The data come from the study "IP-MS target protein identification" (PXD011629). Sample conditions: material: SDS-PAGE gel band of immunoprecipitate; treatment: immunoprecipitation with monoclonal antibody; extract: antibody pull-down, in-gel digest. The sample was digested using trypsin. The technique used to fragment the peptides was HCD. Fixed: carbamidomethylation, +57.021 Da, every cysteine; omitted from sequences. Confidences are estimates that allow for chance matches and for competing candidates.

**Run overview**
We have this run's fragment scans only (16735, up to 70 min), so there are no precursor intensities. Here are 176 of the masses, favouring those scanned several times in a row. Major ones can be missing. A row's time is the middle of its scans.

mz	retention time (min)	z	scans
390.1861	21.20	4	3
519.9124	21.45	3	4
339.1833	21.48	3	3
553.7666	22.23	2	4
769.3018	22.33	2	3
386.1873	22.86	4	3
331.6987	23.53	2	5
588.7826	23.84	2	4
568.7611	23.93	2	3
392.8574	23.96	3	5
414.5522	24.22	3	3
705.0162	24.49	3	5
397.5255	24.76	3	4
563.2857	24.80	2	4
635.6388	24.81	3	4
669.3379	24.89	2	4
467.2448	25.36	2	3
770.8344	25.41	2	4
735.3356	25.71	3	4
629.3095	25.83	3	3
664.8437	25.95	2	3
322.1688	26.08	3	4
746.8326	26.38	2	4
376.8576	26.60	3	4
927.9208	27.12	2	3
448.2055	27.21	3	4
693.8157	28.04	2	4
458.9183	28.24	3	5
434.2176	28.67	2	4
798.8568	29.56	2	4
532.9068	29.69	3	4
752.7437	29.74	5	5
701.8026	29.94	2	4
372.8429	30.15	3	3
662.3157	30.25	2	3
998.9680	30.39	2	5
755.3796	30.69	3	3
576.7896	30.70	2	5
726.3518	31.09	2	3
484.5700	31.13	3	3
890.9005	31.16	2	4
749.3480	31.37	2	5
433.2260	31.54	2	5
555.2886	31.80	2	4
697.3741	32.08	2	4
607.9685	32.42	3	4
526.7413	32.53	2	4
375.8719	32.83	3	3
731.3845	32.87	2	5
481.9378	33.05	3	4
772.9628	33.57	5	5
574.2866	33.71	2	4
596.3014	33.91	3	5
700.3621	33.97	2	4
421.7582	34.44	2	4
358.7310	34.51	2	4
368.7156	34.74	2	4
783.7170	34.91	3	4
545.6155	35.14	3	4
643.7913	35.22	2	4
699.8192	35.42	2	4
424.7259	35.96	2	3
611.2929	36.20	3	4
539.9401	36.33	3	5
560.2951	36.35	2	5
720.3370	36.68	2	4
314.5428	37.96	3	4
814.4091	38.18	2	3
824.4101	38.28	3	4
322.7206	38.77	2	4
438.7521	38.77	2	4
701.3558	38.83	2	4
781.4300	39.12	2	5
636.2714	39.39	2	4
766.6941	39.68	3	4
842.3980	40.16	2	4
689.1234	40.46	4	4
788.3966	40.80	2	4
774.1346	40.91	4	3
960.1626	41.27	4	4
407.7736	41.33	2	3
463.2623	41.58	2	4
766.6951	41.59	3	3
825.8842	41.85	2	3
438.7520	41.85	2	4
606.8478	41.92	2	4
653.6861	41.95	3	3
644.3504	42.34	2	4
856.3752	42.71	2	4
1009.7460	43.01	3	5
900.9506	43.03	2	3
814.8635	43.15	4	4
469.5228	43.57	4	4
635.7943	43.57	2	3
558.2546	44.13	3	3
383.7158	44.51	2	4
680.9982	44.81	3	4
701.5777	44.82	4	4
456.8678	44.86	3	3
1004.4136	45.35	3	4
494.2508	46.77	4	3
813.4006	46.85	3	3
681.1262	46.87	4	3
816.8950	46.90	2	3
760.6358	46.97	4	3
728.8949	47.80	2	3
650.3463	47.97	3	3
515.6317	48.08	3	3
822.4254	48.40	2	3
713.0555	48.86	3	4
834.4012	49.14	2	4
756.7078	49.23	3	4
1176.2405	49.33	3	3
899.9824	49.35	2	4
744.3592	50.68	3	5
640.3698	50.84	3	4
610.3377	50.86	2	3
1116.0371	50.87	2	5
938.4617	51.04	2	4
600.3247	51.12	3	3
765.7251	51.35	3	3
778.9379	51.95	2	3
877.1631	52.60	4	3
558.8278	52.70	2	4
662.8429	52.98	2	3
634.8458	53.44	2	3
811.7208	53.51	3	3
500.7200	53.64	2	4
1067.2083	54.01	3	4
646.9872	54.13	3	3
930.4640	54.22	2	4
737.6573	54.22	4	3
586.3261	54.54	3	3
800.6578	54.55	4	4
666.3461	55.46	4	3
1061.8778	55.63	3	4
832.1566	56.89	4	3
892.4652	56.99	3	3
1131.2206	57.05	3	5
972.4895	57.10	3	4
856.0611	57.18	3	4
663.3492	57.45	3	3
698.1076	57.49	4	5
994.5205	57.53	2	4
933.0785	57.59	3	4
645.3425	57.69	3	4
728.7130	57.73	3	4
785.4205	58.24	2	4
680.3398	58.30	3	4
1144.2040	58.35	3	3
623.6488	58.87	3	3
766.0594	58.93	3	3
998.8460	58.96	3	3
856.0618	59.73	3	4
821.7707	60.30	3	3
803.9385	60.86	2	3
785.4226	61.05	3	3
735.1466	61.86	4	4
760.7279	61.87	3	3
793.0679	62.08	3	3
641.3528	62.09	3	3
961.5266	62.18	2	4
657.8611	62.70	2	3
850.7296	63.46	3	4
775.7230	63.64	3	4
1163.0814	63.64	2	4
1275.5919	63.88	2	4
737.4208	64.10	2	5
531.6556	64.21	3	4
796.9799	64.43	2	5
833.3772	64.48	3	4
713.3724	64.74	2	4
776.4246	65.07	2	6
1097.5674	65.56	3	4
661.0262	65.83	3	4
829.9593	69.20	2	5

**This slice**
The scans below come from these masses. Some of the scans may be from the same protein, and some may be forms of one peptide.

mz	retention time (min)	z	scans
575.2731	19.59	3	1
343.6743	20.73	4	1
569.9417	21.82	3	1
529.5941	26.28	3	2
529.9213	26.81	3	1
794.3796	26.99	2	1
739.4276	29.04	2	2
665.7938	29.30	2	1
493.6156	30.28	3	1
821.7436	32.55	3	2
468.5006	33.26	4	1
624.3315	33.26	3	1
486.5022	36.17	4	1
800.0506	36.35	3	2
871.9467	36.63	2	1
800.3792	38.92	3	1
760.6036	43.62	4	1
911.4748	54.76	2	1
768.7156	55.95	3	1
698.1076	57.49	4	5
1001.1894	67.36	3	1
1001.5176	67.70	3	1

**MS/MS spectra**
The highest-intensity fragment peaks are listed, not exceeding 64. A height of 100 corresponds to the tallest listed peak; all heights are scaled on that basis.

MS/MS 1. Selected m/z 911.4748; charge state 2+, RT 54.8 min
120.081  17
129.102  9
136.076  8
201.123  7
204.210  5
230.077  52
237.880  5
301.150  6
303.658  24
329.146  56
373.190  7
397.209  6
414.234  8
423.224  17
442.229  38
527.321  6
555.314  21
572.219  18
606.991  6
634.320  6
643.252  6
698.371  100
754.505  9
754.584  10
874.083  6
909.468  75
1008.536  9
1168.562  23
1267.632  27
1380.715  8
Best candidate: N(deam)NVLIVCVPNPPIDEK
Assignment confidence: 65%
Next best: NN(deam)VLIVCVPNPPIDEK, probability 35%
The fragments leave the site open.
Source protein: Nuclear pore complex protein Nup50 (NUP50, Q9UKX7, Homo sapiens)
Peak labels for the leading candidate: 129.102 (y1-18); 230.077 (b2); 301.150 (a3); 329.146 (b3); 373.190 (internal-IVC); 414.234 (a4); 423.224 (internal-PPID); 442.229 (b4); 527.321 (a5); 555.314 (b5); 634.320 (y11(2+)); 698.371 (y6); 909.468 (y8); 1008.536 (y9); 1168.562 (y10); 1267.632 (y11); 1380.715 (y12)

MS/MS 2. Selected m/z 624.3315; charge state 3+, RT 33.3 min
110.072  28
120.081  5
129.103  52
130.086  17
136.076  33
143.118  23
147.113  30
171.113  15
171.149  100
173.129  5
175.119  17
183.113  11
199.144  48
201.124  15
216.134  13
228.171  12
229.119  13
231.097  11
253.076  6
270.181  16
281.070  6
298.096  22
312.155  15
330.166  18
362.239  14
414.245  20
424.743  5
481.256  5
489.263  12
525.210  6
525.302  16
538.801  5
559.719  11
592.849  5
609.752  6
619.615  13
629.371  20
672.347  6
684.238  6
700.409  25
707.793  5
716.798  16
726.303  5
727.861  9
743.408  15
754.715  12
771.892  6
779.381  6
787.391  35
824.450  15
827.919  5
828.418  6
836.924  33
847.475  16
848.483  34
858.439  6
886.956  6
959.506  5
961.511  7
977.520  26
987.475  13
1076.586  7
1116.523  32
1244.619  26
Best candidate: VVVTEVKEEDAFYSKK
Assignment confidence: 99%
Source protein: Nuclear pore complex protein Nup50 (NUP50, Q9UKX7, Homo sapiens)
Peak labels: 120.081 (imm. F); 129.103 (y1-18); 130.086 (y1-17); 136.076 (imm. Y); 147.113 (y1); 171.149 (a2); 173.129 (internal-VT-28); 183.113 (internal-VT-18); 199.144 (b2); 201.124 (internal-VT); 216.134 (internal-SK); 228.171 (internal-VK); 229.119 (internal-EV); 231.097 (internal-TE); 312.155 (internal-VTE-18); 330.166 (internal-VTE); 362.239 (y3); 525.302 (y4); 672.347 (y11(2+)); 727.861 (y12-18(2+)); 743.408 (y6); 787.391 (y13(2+)); 827.919 (y14-18(2+)); 828.418 (y14-17(2+)); 836.924 (y14(2+)); 858.439 (y7); 987.475 (y8); 1116.523 (y9); 1244.619 (y10)
Likely also present: GIVEFASKPAAR/2 at m/z 623.35, with 171.113 (b2); 175.119 (y1); 270.181 (b3); 414.245 (y4); 629.371 (y6); 700.409 (y7); 847.475 (y8)

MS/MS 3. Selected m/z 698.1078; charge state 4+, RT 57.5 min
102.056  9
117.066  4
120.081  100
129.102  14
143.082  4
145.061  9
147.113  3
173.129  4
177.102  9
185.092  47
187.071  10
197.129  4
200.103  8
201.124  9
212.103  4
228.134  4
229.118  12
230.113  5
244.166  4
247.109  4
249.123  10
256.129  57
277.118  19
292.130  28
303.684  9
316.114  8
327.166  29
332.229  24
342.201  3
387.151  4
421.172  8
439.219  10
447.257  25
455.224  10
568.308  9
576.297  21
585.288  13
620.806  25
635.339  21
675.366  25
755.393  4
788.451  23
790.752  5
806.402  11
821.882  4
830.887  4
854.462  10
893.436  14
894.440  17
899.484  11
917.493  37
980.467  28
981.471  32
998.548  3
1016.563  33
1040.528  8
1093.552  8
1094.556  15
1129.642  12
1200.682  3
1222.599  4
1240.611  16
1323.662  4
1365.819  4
Best candidate: (ac)-TFYVASLALELIWM(ox)LSSPAGPSSYK
Assignment confidence: 90%
Source protein: Isoform 4 of Four and a half LIM domains protein 1 (FHL1, Q13642-4, Homo sapiens)
Peak labels: 102.056 (imm. E); 120.081 (imm. F); 129.102 (y1-18); 147.113 (y1); 256.129 (internal-SPA); 620.806 (y12(2+)); 806.402 (y8); 893.436 (y9); 980.467 (y10); 981.471 (y10 iso1); 1093.552 (y11); 1222.599 (y12-18); 1240.611 (y12); 1323.662 (y24(2+))

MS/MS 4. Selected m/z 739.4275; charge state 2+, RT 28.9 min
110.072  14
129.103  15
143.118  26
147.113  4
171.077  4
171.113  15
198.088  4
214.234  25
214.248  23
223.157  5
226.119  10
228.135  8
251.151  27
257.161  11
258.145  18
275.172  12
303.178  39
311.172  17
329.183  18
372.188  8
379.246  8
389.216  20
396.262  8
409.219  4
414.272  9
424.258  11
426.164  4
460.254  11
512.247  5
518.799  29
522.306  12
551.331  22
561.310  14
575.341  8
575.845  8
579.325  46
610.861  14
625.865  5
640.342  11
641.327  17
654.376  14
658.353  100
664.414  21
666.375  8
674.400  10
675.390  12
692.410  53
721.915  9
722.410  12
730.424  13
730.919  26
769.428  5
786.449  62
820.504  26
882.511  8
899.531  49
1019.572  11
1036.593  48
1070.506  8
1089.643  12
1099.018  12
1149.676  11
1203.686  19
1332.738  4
Best candidate: GIGTLHLKPTANQK
Assignment confidence: 99%
Source protein: Nuclear pore complex protein Nup50 (NUP50, Q9UKX7, Homo sapiens)
Peak labels: 110.072 (imm. H); 129.103 (y1-18); 143.118 (a2); 147.113 (y1); 171.113 (b2); 223.157 (internal-LH-28); 228.135 (b3); 251.151 (internal-LH); 257.161 (y2-18); 258.145 (y2-17); 275.172 (y2); 311.172 (b4-18); 329.183 (b4); 372.188 (y3-17); 379.246 (internal-HLK); 389.216 (y3); 409.219 (internal-GTLH); 424.258 (b5-18); 460.254 (y4); 512.247 (internal-PTANQ); 518.799 (y9(2+)); 551.331 (a6); 561.310 (b6-18); 575.341 (y10(2+)); 575.845 (y10(2+) iso1); 579.325 (b6); 625.865 (y11(2+)); 640.342 (y6-18); 641.327 (y6-17); 654.376 (y12(2+)); 658.353 (y6); 664.414 (a7); 666.375 (b13(2+)); 674.400 (b7-18); 692.410 (b7); 730.424 (p-18(2+)); 730.919 (p-17(2+)); 769.428 (y7-17); 786.449 (y7); 820.504 (b8); 882.511 (y8-17); 899.531 (y8); 1019.572 (y9-17); 1036.593 (y9); 1089.643 (b11); 1149.676 (y10); 1203.686 (b12)

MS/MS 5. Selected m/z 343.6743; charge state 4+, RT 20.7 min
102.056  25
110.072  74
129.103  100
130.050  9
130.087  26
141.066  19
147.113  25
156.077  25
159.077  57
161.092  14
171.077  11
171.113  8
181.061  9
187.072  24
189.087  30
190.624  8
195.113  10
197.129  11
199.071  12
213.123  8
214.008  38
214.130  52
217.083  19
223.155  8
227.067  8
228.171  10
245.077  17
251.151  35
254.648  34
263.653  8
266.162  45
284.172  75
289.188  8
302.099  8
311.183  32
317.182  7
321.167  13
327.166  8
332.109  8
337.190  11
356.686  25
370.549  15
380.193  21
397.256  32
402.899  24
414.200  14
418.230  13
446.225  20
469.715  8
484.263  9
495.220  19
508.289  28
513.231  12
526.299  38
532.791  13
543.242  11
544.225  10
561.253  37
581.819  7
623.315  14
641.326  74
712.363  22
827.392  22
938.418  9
Best candidate: VKTSEDADELHK
Assignment confidence: 99%
Source protein: Nuclear pore complex protein Nup50 (NUP50, Q9UKX7, Homo sapiens)
Peak labels: 102.056 (imm. E); 110.072 (imm. H); 129.103 (y1-18); 130.087 (y1-17); 147.113 (y1); 228.171 (b2); 254.648 (y4-18(2+)); 263.653 (y4(2+)); 266.162 (y2-18); 284.172 (y2); 302.099 (internal-DAD); 317.182 (internal-KTS); 321.167 (y5(2+)); 332.109 (internal-SED); 356.686 (y6(2+)); 380.193 (internal-ELH); 397.256 (y3); 414.200 (y7(2+)); 446.225 (internal-KTSE); 469.715 (y8-18(2+)); 495.220 (internal-DELH); 508.289 (y4-18); 513.231 (y9-18(2+)); 526.299 (y4); 623.315 (y5-18); 641.326 (y5); 712.363 (y6); 827.392 (y7); 938.418 (y8-18)

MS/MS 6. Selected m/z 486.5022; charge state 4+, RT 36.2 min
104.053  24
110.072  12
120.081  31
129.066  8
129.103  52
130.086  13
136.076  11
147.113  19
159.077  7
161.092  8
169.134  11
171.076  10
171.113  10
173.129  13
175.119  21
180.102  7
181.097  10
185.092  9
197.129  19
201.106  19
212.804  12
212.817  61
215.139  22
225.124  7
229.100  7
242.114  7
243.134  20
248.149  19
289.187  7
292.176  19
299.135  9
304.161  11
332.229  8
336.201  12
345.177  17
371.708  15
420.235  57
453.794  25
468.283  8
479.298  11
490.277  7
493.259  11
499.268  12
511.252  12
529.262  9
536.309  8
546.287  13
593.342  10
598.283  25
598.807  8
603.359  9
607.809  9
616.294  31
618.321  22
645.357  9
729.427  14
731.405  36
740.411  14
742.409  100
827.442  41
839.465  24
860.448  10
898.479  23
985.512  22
Best candidate: KTDPSSLGATSASFNFGKK
Assignment confidence: 99%
Source protein: Nuclear pore complex protein Nup50 (NUP50, Q9UKX7, Homo sapiens)
Peak labels: 120.081 (imm. F); 129.103 (y1-18); 130.086 (y1-17); 147.113 (y1); 332.229 (y3); 345.177 (b3); 479.298 (y4); 493.259 (y9(2+)); 511.252 (b5-18); 529.262 (b5); 593.342 (y5); 598.283 (b6-18); 598.807 (y12-18(2+)); 607.809 (y12(2+)); 616.294 (b6); 740.411 (y6); 827.442 (y7); 898.479 (y8); 985.512 (y9)

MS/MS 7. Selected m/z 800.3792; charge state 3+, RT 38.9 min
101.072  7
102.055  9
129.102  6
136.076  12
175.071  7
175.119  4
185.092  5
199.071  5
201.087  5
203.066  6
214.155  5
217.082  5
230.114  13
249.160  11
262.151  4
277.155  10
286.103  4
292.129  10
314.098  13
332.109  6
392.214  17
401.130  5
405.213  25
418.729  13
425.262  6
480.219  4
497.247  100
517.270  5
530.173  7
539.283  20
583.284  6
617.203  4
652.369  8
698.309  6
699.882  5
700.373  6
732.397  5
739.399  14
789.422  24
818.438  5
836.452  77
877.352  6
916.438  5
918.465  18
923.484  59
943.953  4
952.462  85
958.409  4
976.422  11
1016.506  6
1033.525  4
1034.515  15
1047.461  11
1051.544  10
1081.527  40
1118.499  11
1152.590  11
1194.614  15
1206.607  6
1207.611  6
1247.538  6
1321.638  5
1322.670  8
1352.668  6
Best candidate: N(deam)SESESNKVAAETQSPSLFGSTK
Assignment confidence: 98%
Source protein: Nuclear pore complex protein Nup50 (NUP50, Q9UKX7, Homo sapiens)
Peak labels: 101.072 (imm. Q); 102.055 (imm. E); 129.102 (y1-18); 175.071 (a2); 185.092 (internal-SP); 199.071 (internal-SE-18); 201.087 (internal-AE); 203.066 (b2); 217.082 (internal-SE); 230.114 (internal-TQ); 292.129 (internal-FGS); 314.098 (b3-18); 332.109 (b3); 392.214 (y4); 401.130 (b4-18); 405.213 (internal-SLFG); 418.729 (y8(2+)); 517.270 (y10-18(2+)); 530.173 (b5-18); 539.283 (y5); 617.203 (b6-18); 652.369 (y6); 739.399 (y7); 818.438 (y8-18); 836.452 (y8); 877.352 (b8); 923.484 (y9); 958.409 (b9-18); 976.422 (b9); 1033.525 (y10-18); 1034.515 (y20(2+)); 1047.461 (b10); 1051.544 (y10); 1118.499 (b11); 1152.590 (y11); 1247.538 (b12); 1352.668 (y13)

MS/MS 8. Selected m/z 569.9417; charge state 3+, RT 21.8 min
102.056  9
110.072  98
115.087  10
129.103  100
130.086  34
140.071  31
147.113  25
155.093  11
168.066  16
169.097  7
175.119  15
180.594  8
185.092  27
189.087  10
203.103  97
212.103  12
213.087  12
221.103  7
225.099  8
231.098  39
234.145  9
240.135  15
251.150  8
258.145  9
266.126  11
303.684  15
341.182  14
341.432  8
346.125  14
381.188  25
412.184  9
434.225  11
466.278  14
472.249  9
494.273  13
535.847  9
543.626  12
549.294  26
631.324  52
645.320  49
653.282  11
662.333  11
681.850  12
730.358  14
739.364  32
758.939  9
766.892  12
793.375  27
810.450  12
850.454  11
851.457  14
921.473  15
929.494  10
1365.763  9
Best candidate: TEDTPDKKMEVASEK
Assignment confidence: 99%
Source protein: Nuclear pore complex protein Nup50 (NUP50, Q9UKX7, Homo sapiens)
Peak labels: 102.056 (imm. E); 129.103 (y1-18); 130.086 (y1-17); 147.113 (y1); 203.103 (a2); 213.087 (b2-18); 231.098 (b2); 258.145 (y2-18); 341.182 (internal-PDK); 346.125 (b3); 434.225 (y4); 631.324 (y11(2+)); 662.333 (y6); 681.850 (y12(2+)); 730.358 (y13-18(2+)); 739.364 (y13(2+)); 793.375 (y7); 921.473 (y8)

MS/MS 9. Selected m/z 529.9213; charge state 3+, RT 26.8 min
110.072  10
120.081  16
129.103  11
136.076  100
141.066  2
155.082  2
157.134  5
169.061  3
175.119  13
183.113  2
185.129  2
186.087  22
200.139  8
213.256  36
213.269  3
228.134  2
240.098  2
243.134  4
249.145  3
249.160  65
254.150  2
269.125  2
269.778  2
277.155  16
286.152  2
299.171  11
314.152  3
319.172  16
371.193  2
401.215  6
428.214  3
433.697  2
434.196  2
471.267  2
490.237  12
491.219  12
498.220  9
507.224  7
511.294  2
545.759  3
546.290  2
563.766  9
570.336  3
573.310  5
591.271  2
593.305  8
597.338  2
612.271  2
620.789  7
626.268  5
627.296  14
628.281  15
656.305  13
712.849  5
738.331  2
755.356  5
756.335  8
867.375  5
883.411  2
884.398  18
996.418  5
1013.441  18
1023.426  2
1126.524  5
Best candidate: YLANIEQQHGN(deam)SGR
Assignment confidence: 60%
Next best: YLANIEQQ(deam)HGNSGR, probability 25%; YLANIEQ(deam)QHGNSGR, probability 10%
The fragments leave the site open.
Source protein: Nuclear pore complex protein Nup50 (NUP50, Q9UKX7, Homo sapiens)
Peak labels for the leading candidate: 110.072 (imm. H); 136.076 (imm. Y); 157.134 (internal-LA-28); 175.119 (y1); 185.129 (internal-LA); 186.087 (internal-AN); 200.139 (internal-NI-28); 228.134 (internal-NI); 243.134 (internal-IE); 249.160 (a2); 277.155 (b2); 299.171 (internal-LAN); 319.172 (y3); 371.193 (internal-IEQ); 428.214 (internal-ANIE); 433.697 (y8-18(2+)); 434.196 (y4); 491.219 (y5); 498.220 (y9-18(2+)); 507.224 (y9(2+)); 563.766 (y10(2+)); 612.271 (y11-17(2+)); 620.789 (y11(2+)); 628.281 (y6); 656.305 (y12(2+)); 712.849 (y13(2+)); 738.331 (y7-18); 756.335 (y7); 867.375 (y8-17); 884.398 (y8); 996.418 (y9-17); 1013.441 (y9); 1126.524 (y10)

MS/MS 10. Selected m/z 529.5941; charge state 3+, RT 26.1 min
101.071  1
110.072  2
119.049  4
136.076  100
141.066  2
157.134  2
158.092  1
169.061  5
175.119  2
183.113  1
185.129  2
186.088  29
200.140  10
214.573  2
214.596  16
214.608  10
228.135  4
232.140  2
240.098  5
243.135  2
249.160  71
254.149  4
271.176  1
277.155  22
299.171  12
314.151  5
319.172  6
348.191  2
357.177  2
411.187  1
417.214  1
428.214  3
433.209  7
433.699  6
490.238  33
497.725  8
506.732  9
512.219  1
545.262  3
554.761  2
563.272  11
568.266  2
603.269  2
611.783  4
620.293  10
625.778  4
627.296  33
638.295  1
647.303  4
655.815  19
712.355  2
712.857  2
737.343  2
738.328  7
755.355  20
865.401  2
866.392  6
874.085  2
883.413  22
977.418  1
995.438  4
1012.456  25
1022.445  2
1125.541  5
Best candidate: YLANIEQQHGNSGR
Assignment confidence: 99%
Source protein: Nuclear pore complex protein Nup50 (NUP50, Q9UKX7, Homo sapiens)
Peak labels: 101.071 (imm. Q); 110.072 (imm. H); 136.076 (imm. Y); 157.134 (internal-LA-28); 158.092 (y1-17); 175.119 (y1); 185.129 (internal-LA); 186.088 (internal-AN); 200.140 (internal-NI-28); 228.135 (internal-NI); 232.140 (y2); 243.135 (internal-IE); 249.160 (a2); 277.155 (b2); 299.171 (internal-LAN); 314.151 (y6(2+)); 319.172 (y3); 348.191 (b3); 357.177 (internal-NIE); 428.214 (internal-ANIE); 433.699 (y8-17(2+)); 490.238 (y5); 497.725 (y9-18(2+)); 506.732 (y9(2+)); 554.761 (y10-17(2+)); 563.272 (y10(2+)); 611.783 (y11-17(2+)); 620.293 (y11(2+)); 627.296 (y6); 647.303 (y12-17(2+)); 655.815 (y12(2+)); 712.355 (y13(2+)); 712.857 (y13(2+) iso1); 737.343 (y7-18); 738.328 (y7-17); 755.355 (y7); 865.401 (y8-18); 866.392 (y8-17); 883.413 (y8); 995.438 (y9-17); 1012.456 (y9); 1125.541 (y10)

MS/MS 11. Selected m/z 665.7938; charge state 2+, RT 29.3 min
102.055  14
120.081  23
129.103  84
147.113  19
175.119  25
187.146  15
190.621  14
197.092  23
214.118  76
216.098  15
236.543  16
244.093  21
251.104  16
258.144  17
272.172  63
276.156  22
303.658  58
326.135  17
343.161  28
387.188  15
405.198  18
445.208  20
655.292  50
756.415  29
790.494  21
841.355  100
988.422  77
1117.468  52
Best candidate: VNEFGESYEEK
Assignment confidence: 99%
Source protein: Lipid scramblase CLPTM1L (CLPTM1L, Q96KA5, Homo sapiens)
Peak labels: 102.055 (imm. E); 120.081 (imm. F); 129.103 (y1-18); 147.113 (y1); 197.092 (b2-17); 214.118 (b2); 216.098 (internal-NE-28); 244.093 (internal-NE); 251.104 (internal-SY); 258.144 (y2-18); 276.156 (y2); 326.135 (b3-17); 343.161 (b3); 387.188 (y3-18); 405.198 (y3); 655.292 (y5); 841.355 (y7); 988.422 (y8); 1117.468 (y9)

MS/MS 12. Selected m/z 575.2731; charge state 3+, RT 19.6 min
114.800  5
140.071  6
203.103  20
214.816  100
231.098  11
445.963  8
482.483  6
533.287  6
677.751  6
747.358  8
Best candidate: TEDTPDKKM(ox)EVASEK
Assignment confidence: 60%
Next best: something unlisted, probability 40%
Source protein: Nuclear pore complex protein Nup50 (NUP50, Q9UKX7, Homo sapiens), if the peptide is right
Peak labels: 203.103 (a2); 231.098 (b2); 533.287 (y5); 747.358 (y13(2+))

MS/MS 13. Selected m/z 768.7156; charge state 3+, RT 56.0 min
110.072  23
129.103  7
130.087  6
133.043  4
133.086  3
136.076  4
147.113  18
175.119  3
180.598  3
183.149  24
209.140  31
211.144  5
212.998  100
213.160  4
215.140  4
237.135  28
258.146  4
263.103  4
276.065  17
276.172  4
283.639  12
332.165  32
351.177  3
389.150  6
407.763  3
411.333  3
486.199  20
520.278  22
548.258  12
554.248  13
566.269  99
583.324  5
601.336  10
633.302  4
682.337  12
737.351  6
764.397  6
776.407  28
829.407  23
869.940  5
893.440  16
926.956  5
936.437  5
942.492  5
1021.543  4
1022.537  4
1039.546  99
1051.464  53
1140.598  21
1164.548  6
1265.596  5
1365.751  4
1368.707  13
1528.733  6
Best candidate: HVNTNPLCDLTPIFKDYEK
Assignment confidence: 99%
Source protein: Nuclear pore complex protein Nup50 (NUP50, Q9UKX7, Homo sapiens)
Peak labels: 110.072 (imm. H); 129.103 (y1-18); 130.087 (y1-17); 133.043 (imm. C(cam)); 136.076 (imm. Y); 147.113 (y1); 183.149 (internal-PL-28); 209.140 (a2); 211.144 (internal-PL); 215.140 (internal-LT); 237.135 (b2); 258.146 (y2-18); 276.065 (internal-CD); 276.172 (internal-FK); 283.639 (b5(2+)); 332.165 (b6(2+)); 351.177 (b3); 389.150 (internal-LCD); 486.199 (internal-PLCD); 520.278 (y8(2+)); 548.258 (b5-18); 554.248 (y4); 566.269 (b5); 601.336 (internal-PIFKD); 633.302 (b11(2+)); 682.337 (y5); 764.397 (internal-PIFKDY); 776.407 (b7); 829.407 (y6); 869.940 (y14(2+)); 926.956 (y15(2+)); 936.437 (b8); 942.492 (y7); 1021.543 (y8-18); 1022.537 (y8-18 iso1); 1039.546 (y8); 1051.464 (b9); 1140.598 (y9); 1164.548 (b10); 1265.596 (b11); 1368.707 (y11); 1528.733 (y12)

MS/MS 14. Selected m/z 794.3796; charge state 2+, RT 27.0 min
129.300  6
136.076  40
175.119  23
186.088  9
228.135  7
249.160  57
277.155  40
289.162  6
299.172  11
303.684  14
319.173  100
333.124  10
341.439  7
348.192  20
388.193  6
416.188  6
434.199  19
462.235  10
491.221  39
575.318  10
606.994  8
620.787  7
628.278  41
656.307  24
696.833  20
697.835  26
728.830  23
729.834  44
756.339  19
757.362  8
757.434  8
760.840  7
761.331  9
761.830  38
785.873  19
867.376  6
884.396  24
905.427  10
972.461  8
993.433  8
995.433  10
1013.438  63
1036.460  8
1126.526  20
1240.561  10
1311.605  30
Relative to scan 10, this peptide measures about 0.98 Da heavier. Recurring here: that scan's b2, b3, y1 and y3. Shifted by that mass: scan 10's y5 to 491.221, y6 to 628.278, y7 to 756.339, y8 to 884.396, y9 to 1013.438.
Best candidate: YLANIEQQHGN(deam)SGR
Assignment confidence: 99%
Source protein: Nuclear pore complex protein Nup50 (NUP50, Q9UKX7, Homo sapiens)
Peak labels: 136.076 (imm. Y); 175.119 (y1); 186.088 (internal-AN); 228.135 (internal-NI); 249.160 (a2); 277.155 (b2); 299.172 (internal-LAN); 319.173 (y3); 348.192 (b3); 416.188 (y4-18); 434.199 (y4); 462.235 (b4); 491.221 (y5); 575.318 (b5); 620.787 (y11(2+)); 628.278 (y6); 656.307 (y12(2+)); 756.339 (y7); 785.873 (p-17(2+)); 867.376 (y8-17); 884.396 (y8); 995.433 (y9-18); 1013.438 (y9); 1126.526 (y10); 1240.561 (y11); 1311.605 (y12)

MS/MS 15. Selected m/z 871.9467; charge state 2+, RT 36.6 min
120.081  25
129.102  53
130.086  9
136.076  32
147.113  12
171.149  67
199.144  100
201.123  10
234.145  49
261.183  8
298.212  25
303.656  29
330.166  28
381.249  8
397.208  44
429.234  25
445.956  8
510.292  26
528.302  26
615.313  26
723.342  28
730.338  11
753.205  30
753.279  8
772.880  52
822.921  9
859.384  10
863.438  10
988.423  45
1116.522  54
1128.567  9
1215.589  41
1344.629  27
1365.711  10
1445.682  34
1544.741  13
Against scan 2, the neutral mass is about 128.09 Da lighter. The peaks in common include that scan's b2 and y1. Moved by the same mass: scan 2's y3 to 234.145 (y2 here), y4 to 397.208 (y3 here), y6 to 615.313 (y5 here), y7 to 730.338 (y6 here), y8 to 859.384 (y7 here).
Best candidate: VVVTEVKEEDAFYSK
Assignment confidence: 99%
Source protein: Nuclear pore complex protein Nup50 (NUP50, Q9UKX7, Homo sapiens)
Peak labels: 120.081 (imm. F); 129.102 (y1-18); 130.086 (y1-17); 136.076 (imm. Y); 147.113 (y1); 171.149 (a2); 199.144 (b2); 201.123 (internal-VT); 234.145 (y2); 298.212 (b3); 330.166 (internal-VTE); 381.249 (b4-18); 397.208 (y3); 429.234 (internal-VVTE); 510.292 (b5-18); 528.302 (b5); 615.313 (y5); 723.342 (y12(2+)); 730.338 (y6); 772.880 (y13(2+)); 859.384 (y7); 863.438 (p-17(2+)); 988.423 (y8); 1116.522 (y9); 1128.567 (b10); 1215.589 (y10); 1344.629 (y11); 1445.682 (y12); 1544.741 (y13)

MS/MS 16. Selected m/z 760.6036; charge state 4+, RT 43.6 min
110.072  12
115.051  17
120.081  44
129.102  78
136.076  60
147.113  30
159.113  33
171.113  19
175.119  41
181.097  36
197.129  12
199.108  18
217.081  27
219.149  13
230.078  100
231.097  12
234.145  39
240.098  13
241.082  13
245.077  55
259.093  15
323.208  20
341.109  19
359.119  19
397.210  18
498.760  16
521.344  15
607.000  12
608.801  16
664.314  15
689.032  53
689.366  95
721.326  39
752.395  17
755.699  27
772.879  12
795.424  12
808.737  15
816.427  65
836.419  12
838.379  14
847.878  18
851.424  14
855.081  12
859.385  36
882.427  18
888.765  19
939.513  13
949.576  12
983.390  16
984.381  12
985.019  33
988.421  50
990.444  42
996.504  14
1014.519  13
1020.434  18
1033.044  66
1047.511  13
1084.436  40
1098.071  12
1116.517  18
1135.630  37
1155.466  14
Against scan 15, this peptide measures about 1296.51 Da heavier. Shared peaks include scan 15's y1, y2, y3, y7, y8, y9 and y13(2+).
Best candidate: GGDEEENDEPPKVVVTEVKEEDAFYSK
Assignment confidence: 90%
Source protein: Nuclear pore complex protein Nup50 (NUP50, Q9UKX7, Homo sapiens)
Peak labels: 115.051 (b2); 120.081 (imm. F); 129.102 (y1-18); 136.076 (imm. Y); 147.113 (y1); 199.108 (y3(2+)); 230.078 (b3); 234.145 (y2); 323.208 (internal-PPK); 341.109 (b4-18); 359.119 (b4); 397.210 (y3); 521.344 (internal-PPKVV); 664.314 (y11-17(2+)); 689.032 (y18(3+)); 689.366 (y18(3+) iso1); 772.879 (y13(2+)); 851.424 (y22(3+)); 859.385 (y7); 988.421 (y8); 1033.044 (y18(2+)); 1116.517 (y9)

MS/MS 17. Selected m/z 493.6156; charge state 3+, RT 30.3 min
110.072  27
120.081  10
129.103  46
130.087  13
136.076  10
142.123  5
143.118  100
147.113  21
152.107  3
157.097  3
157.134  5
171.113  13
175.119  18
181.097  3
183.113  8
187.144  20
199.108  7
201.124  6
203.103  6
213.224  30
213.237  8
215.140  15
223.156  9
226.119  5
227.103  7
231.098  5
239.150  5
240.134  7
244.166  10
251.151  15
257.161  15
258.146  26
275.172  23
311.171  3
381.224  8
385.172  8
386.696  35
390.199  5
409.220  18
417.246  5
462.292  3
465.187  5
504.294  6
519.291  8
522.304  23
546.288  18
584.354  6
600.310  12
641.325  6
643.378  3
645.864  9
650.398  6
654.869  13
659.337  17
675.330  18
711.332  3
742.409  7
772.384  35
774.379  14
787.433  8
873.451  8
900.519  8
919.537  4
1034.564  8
Against scan 4, this peptide measures about 0.98 Da heavier. Shared peaks include scan 4's b2, y1 and y2. Moved by the same mass, divided by the ion's charge: scan 4's y3 to 390.199, y6 to 659.337, y7 to 787.433, y8 to 900.519, y9(2+) to 519.291.
Best candidate: GIGTLHLKPTAN(deam)QK
Assignment confidence: 99%
Source protein: Nuclear pore complex protein Nup50 (NUP50, Q9UKX7, Homo sapiens)
Peak labels: 110.072 (imm. H); 129.103 (y1-18); 130.087 (y1-17); 143.118 (a2); 147.113 (y1); 171.113 (b2); 257.161 (y2-18); 258.146 (y2-17); 275.172 (y2); 311.171 (b4-18); 385.172 (internal-PTAN(deam)); 390.199 (y3); 409.220 (internal-GTLH); 519.291 (y9(2+)); 641.325 (y6-18); 645.864 (y12-18(2+)); 654.869 (y12(2+)); 659.337 (y6); 787.433 (y7); 900.519 (y8)

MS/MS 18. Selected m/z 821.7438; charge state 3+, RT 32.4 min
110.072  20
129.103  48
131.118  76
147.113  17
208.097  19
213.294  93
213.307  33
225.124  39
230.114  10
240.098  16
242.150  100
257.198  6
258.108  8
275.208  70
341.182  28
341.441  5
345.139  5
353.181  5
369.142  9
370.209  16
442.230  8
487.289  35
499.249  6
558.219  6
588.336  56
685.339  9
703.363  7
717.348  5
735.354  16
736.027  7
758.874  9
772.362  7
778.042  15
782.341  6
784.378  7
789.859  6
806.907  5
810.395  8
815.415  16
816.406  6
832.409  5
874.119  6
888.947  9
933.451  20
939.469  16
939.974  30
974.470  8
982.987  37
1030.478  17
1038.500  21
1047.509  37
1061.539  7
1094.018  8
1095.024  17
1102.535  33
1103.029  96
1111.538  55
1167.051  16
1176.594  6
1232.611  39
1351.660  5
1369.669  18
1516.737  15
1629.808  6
Best candidate: LQQESTFLFHGNKTEDTPDKK
Assignment confidence: 99%
Source protein: Nuclear pore complex protein Nup50 (NUP50, Q9UKX7, Homo sapiens)
Peak labels: 110.072 (imm. H); 129.103 (y1-18); 147.113 (y1); 225.124 (b2-17); 230.114 (internal-QE-28); 240.098 (internal-QE-18); 242.150 (b2); 257.198 (y2-18); 258.108 (internal-QE); 275.208 (y2); 341.182 (internal-PDK); 345.139 (internal-QES); 353.181 (b3-17); 370.209 (b3); 442.230 (internal-TPDK); 487.289 (y4); 499.249 (b4); 588.336 (y5); 685.339 (y12(2+)); 703.363 (y6); 758.874 (y13(2+)); 806.907 (y14-17(2+)); 815.415 (y14(2+)); 816.406 (b14(2+)); 832.409 (y7); 888.947 (y15(2+)); 933.451 (y8); 939.469 (y16(2+)); 939.974 (y16(2+) iso1); 974.470 (y17-17(2+)); 982.987 (y17(2+)); 1038.500 (y18-18(2+)); 1047.509 (y18(2+)); 1061.539 (y9); 1102.535 (y19-18(2+)); 1103.029 (y19-17(2+)); 1111.538 (y19(2+)); 1167.051 (y20-17(2+)); 1232.611 (y11); 1351.660 (y12-18); 1369.669 (y12); 1516.737 (y13); 1629.808 (y14)

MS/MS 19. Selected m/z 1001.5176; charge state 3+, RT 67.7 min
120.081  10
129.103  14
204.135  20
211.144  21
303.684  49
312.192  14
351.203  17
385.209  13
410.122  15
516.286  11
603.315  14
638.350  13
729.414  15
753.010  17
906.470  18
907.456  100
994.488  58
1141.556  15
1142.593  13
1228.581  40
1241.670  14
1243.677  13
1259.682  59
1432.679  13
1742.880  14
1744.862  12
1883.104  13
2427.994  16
Best candidate: KVDSSVLGSLSSVPLTGFSFSPGN(deam)SSLFGK
Assignment confidence: 85%
Next best: something unlisted, probability 15%
Source protein: Nuclear pore complex protein Nup50 (NUP50, Q9UKX7, Homo sapiens)
Peak labels: 120.081 (imm. F); 129.103 (y1-18); 204.135 (y2); 211.144 (b2-17); 312.192 (internal-PLT); 351.203 (y3); 385.209 (b8-17(2+)); 516.286 (internal-PLTGF); 603.315 (internal-PLTGFS); 638.350 (y6); 729.414 (b7); 907.456 (y9); 994.488 (y10); 1141.556 (y11); 1142.593 (b12-18); 1228.581 (y12); 1241.670 (b13-18); 1259.682 (b13); 1432.679 (y14)

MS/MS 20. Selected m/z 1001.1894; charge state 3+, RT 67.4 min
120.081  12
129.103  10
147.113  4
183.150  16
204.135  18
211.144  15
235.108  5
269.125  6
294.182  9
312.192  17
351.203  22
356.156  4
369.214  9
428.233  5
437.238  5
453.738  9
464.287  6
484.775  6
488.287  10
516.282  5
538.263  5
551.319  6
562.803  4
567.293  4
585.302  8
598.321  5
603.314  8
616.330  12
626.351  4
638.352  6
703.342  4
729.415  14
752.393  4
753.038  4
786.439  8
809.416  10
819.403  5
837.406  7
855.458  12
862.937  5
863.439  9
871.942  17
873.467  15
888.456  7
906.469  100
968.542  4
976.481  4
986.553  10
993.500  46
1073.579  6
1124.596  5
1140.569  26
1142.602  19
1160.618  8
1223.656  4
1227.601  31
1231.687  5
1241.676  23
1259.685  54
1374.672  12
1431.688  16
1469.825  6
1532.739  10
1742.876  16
Compared with scan 19, the neutral mass is about 0.98 Da lighter. Recurring here: that scan's b7, b13, y2, y3 and y6. Moved by the same mass: scan 19's y9 to 906.469, y10 to 993.500, y11 to 1140.569, y12 to 1227.601, y14 to 1431.688.
Best candidate: KVDSSVLGSLSSVPLTGFSFSPGNSSLFGK
Assignment confidence: 99%
Source protein: Nuclear pore complex protein Nup50 (NUP50, Q9UKX7, Homo sapiens)
Peak labels: 120.081 (imm. F); 129.103 (y1-18); 147.113 (y1); 204.135 (y2); 211.144 (b2-17); 235.108 (internal-FS); 269.125 (internal-PGN); 294.182 (internal-PLT-18); 312.192 (internal-PLT); 351.203 (y3); 356.156 (internal-SPGN); 369.214 (internal-PLTG); 428.233 (b9-18(2+)); 437.238 (b9(2+)); 453.738 (y9(2+)); 464.287 (y4); 484.775 (b10-18(2+)); 516.282 (internal-PLTGF); 551.319 (y5); 598.321 (b6-18); 603.314 (internal-PLTGFS); 616.330 (b6); 638.352 (y6); 729.415 (b7); 752.393 (y7); 786.439 (b8); 809.416 (y8); 855.458 (b9-18); 862.937 (y17-18(2+)); 863.439 (y17-18(2+) iso1); 871.942 (y17(2+)); 873.467 (b9); 888.456 (y9-18); 906.469 (y9); 968.542 (b10-18); 976.481 (y10-17); 986.553 (b10); 993.500 (y10); 1073.579 (b11); 1140.569 (y11); 1142.602 (b12-18); 1160.618 (b12); 1227.601 (y12); 1231.687 (a13); 1241.676 (b13-18); 1259.685 (b13); 1374.672 (y13); 1431.688 (y14); 1469.825 (b15); 1532.739 (y15); 1742.876 (y17)

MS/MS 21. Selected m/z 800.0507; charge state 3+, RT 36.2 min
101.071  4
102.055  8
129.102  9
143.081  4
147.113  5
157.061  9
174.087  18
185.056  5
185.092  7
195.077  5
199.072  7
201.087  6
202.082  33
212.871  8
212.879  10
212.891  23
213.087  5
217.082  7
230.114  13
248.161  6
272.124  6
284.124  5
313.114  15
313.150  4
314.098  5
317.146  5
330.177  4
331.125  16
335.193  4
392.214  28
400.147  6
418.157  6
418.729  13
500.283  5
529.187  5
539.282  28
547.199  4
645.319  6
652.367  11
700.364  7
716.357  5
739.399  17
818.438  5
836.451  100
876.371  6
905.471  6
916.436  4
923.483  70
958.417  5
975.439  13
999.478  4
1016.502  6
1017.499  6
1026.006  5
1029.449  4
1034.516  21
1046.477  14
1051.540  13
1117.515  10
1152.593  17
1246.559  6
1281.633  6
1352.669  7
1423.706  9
Relative to scan 7, this peptide measures about 0.99 Da lighter. Recurring here: scan 7's y7, y8, y8(2+), y9, y10, y11, y13 and y20(2+). Shifted by that mass: scan 7's b2 to 202.082, b3 to 331.125, b8 to 876.371, b9 to 975.439, b10 to 1046.477.
Best candidate: NSESESNKVAAETQSPSLFGSTK
Assignment confidence: 99%
Source protein: Nuclear pore complex protein Nup50 (NUP50, Q9UKX7, Homo sapiens)
Peak labels: 101.071 (imm. Q); 102.055 (imm. E); 129.102 (y1-18); 143.081 (internal-AA); 147.113 (y1); 174.087 (a2); 185.056 (b2-17); 185.092 (internal-SP); 199.072 (internal-SE-18); 201.087 (internal-AE); 202.082 (b2); 217.082 (internal-SE); 230.114 (internal-TQ); 248.161 (y2); 272.124 (internal-AAE); 313.114 (b3-18); 313.150 (internal-QSP); 314.098 (b3-17); 317.146 (internal-TQS); 330.177 (internal-SNK); 331.125 (b3); 335.193 (y3); 392.214 (y4); 400.147 (b4-18); 418.157 (b4); 418.729 (y8(2+)); 529.187 (b5-18); 539.282 (y5); 547.199 (b5); 652.367 (y6); 739.399 (y7); 818.438 (y8-18); 836.451 (y8); 876.371 (b8); 905.471 (y9-18); 923.483 (y9); 958.417 (b9-17); 975.439 (b9); 1026.006 (y20-17(2+)); 1029.449 (b10-17); 1034.516 (y20(2+)); 1046.477 (b10); 1051.540 (y10); 1117.515 (b11); 1152.593 (y11); 1246.559 (b12); 1281.633 (y12); 1352.669 (y13); 1423.706 (y14)

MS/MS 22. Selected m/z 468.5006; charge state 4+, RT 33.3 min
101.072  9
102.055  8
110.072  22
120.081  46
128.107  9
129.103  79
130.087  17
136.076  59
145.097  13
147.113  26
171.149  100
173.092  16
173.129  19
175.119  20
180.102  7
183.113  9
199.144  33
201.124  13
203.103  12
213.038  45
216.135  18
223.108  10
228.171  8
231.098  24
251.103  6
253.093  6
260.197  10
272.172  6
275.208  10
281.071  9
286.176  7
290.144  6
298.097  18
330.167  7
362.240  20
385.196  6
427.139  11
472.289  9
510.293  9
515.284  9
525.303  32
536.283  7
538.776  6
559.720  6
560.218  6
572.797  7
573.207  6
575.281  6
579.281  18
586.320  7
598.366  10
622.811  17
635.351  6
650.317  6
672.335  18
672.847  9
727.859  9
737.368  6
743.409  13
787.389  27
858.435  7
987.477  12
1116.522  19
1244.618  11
Same neutral mass as scan 2, in a different charge state and at about the same time. The peaks in common include scan 2's y3, y4, y6, y7, y8, y9, y10 and y13(2+).
Best candidate: VVVTEVKEEDAFYSKK
Assignment confidence: 99%
Source protein: Nuclear pore complex protein Nup50 (NUP50, Q9UKX7, Homo sapiens)
Peak labels: 102.055 (imm. E); 120.081 (imm. F); 129.103 (y1-18); 130.087 (y1-17); 136.076 (imm. Y); 147.113 (y1); 171.149 (a2); 173.129 (internal-VT-28); 183.113 (internal-VT-18); 199.144 (b2); 201.124 (internal-VT); 203.103 (internal-TE-28); 216.135 (internal-SK); 223.108 (internal-YS-28); 228.171 (internal-VK); 231.098 (internal-TE); 251.103 (internal-YS); 275.208 (y2); 330.167 (internal-VTE); 362.240 (y3); 510.293 (b5-18); 525.303 (y4); 622.811 (y10(2+)); 727.859 (y12-18(2+)); 743.409 (y6); 787.389 (y13(2+)); 858.435 (y7); 987.477 (y8); 1116.522 (y9); 1244.618 (y10)

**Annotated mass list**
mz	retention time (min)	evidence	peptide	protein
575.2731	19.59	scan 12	TEDTPDKKM(ox)EVASEK (uncertain)	NUP50, if the peptide is right
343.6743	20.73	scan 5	VKTSEDADELHK	NUP50
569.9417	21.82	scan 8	TEDTPDKKMEVASEK	NUP50
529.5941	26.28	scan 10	YLANIEQQHGNSGR	NUP50
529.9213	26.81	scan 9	YLANIEQQHGN(deam)SGR (site uncertain)	NUP50
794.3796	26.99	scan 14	YLANIEQQHGN(deam)SGR	NUP50
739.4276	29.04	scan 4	GIGTLHLKPTANQK	NUP50
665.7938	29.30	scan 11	VNEFGESYEEK	CLPTM1L
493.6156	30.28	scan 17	GIGTLHLKPTAN(deam)QK	NUP50
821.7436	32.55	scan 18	LQQESTFLFHGNKTEDTPDKK	NUP50
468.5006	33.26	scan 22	VVVTEVKEEDAFYSKK	NUP50
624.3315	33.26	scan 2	VVVTEVKEEDAFYSKK	NUP50
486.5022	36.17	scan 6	KTDPSSLGATSASFNFGKK	NUP50
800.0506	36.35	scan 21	NSESESNKVAAETQSPSLFGSTK	NUP50
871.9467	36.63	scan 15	VVVTEVKEEDAFYSK	NUP50
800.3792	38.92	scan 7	N(deam)SESESNKVAAETQSPSLFGSTK	NUP50
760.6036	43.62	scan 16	GGDEEENDEPPKVVVTEVKEEDAFYSK	NUP50
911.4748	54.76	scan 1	N(deam)NVLIVCVPNPPIDEK (site uncertain)	NUP50
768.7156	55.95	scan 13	HVNTNPLCDLTPIFKDYEK	NUP50
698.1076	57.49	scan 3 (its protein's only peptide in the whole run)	(ac)-TFYVASLALELIWM(ox)LSSPAGPSSYK	FHL1 (rests on one peptide)
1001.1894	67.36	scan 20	KVDSSVLGSLSSVPLTGFSFSPGNSSLFGK	NUP50
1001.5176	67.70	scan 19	KVDSSVLGSLSSVPLTGFSFSPGN(deam)SSLFGK	NUP50

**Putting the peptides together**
- Scans 1, 2, 4, 5, 6, 7, 8, 9, 10, 13, 14, 15, 16, 17, 18, 19, 20, 21 and 22: 13 peptides of Nuclear pore complex protein Nup50 (NUP50, Q9UKX7, Homo sapiens). These scans cover residues 174-305, 335-362, 377-390, 422-437 and 449-460 of its 468 residues. Scan 12 may belong here too.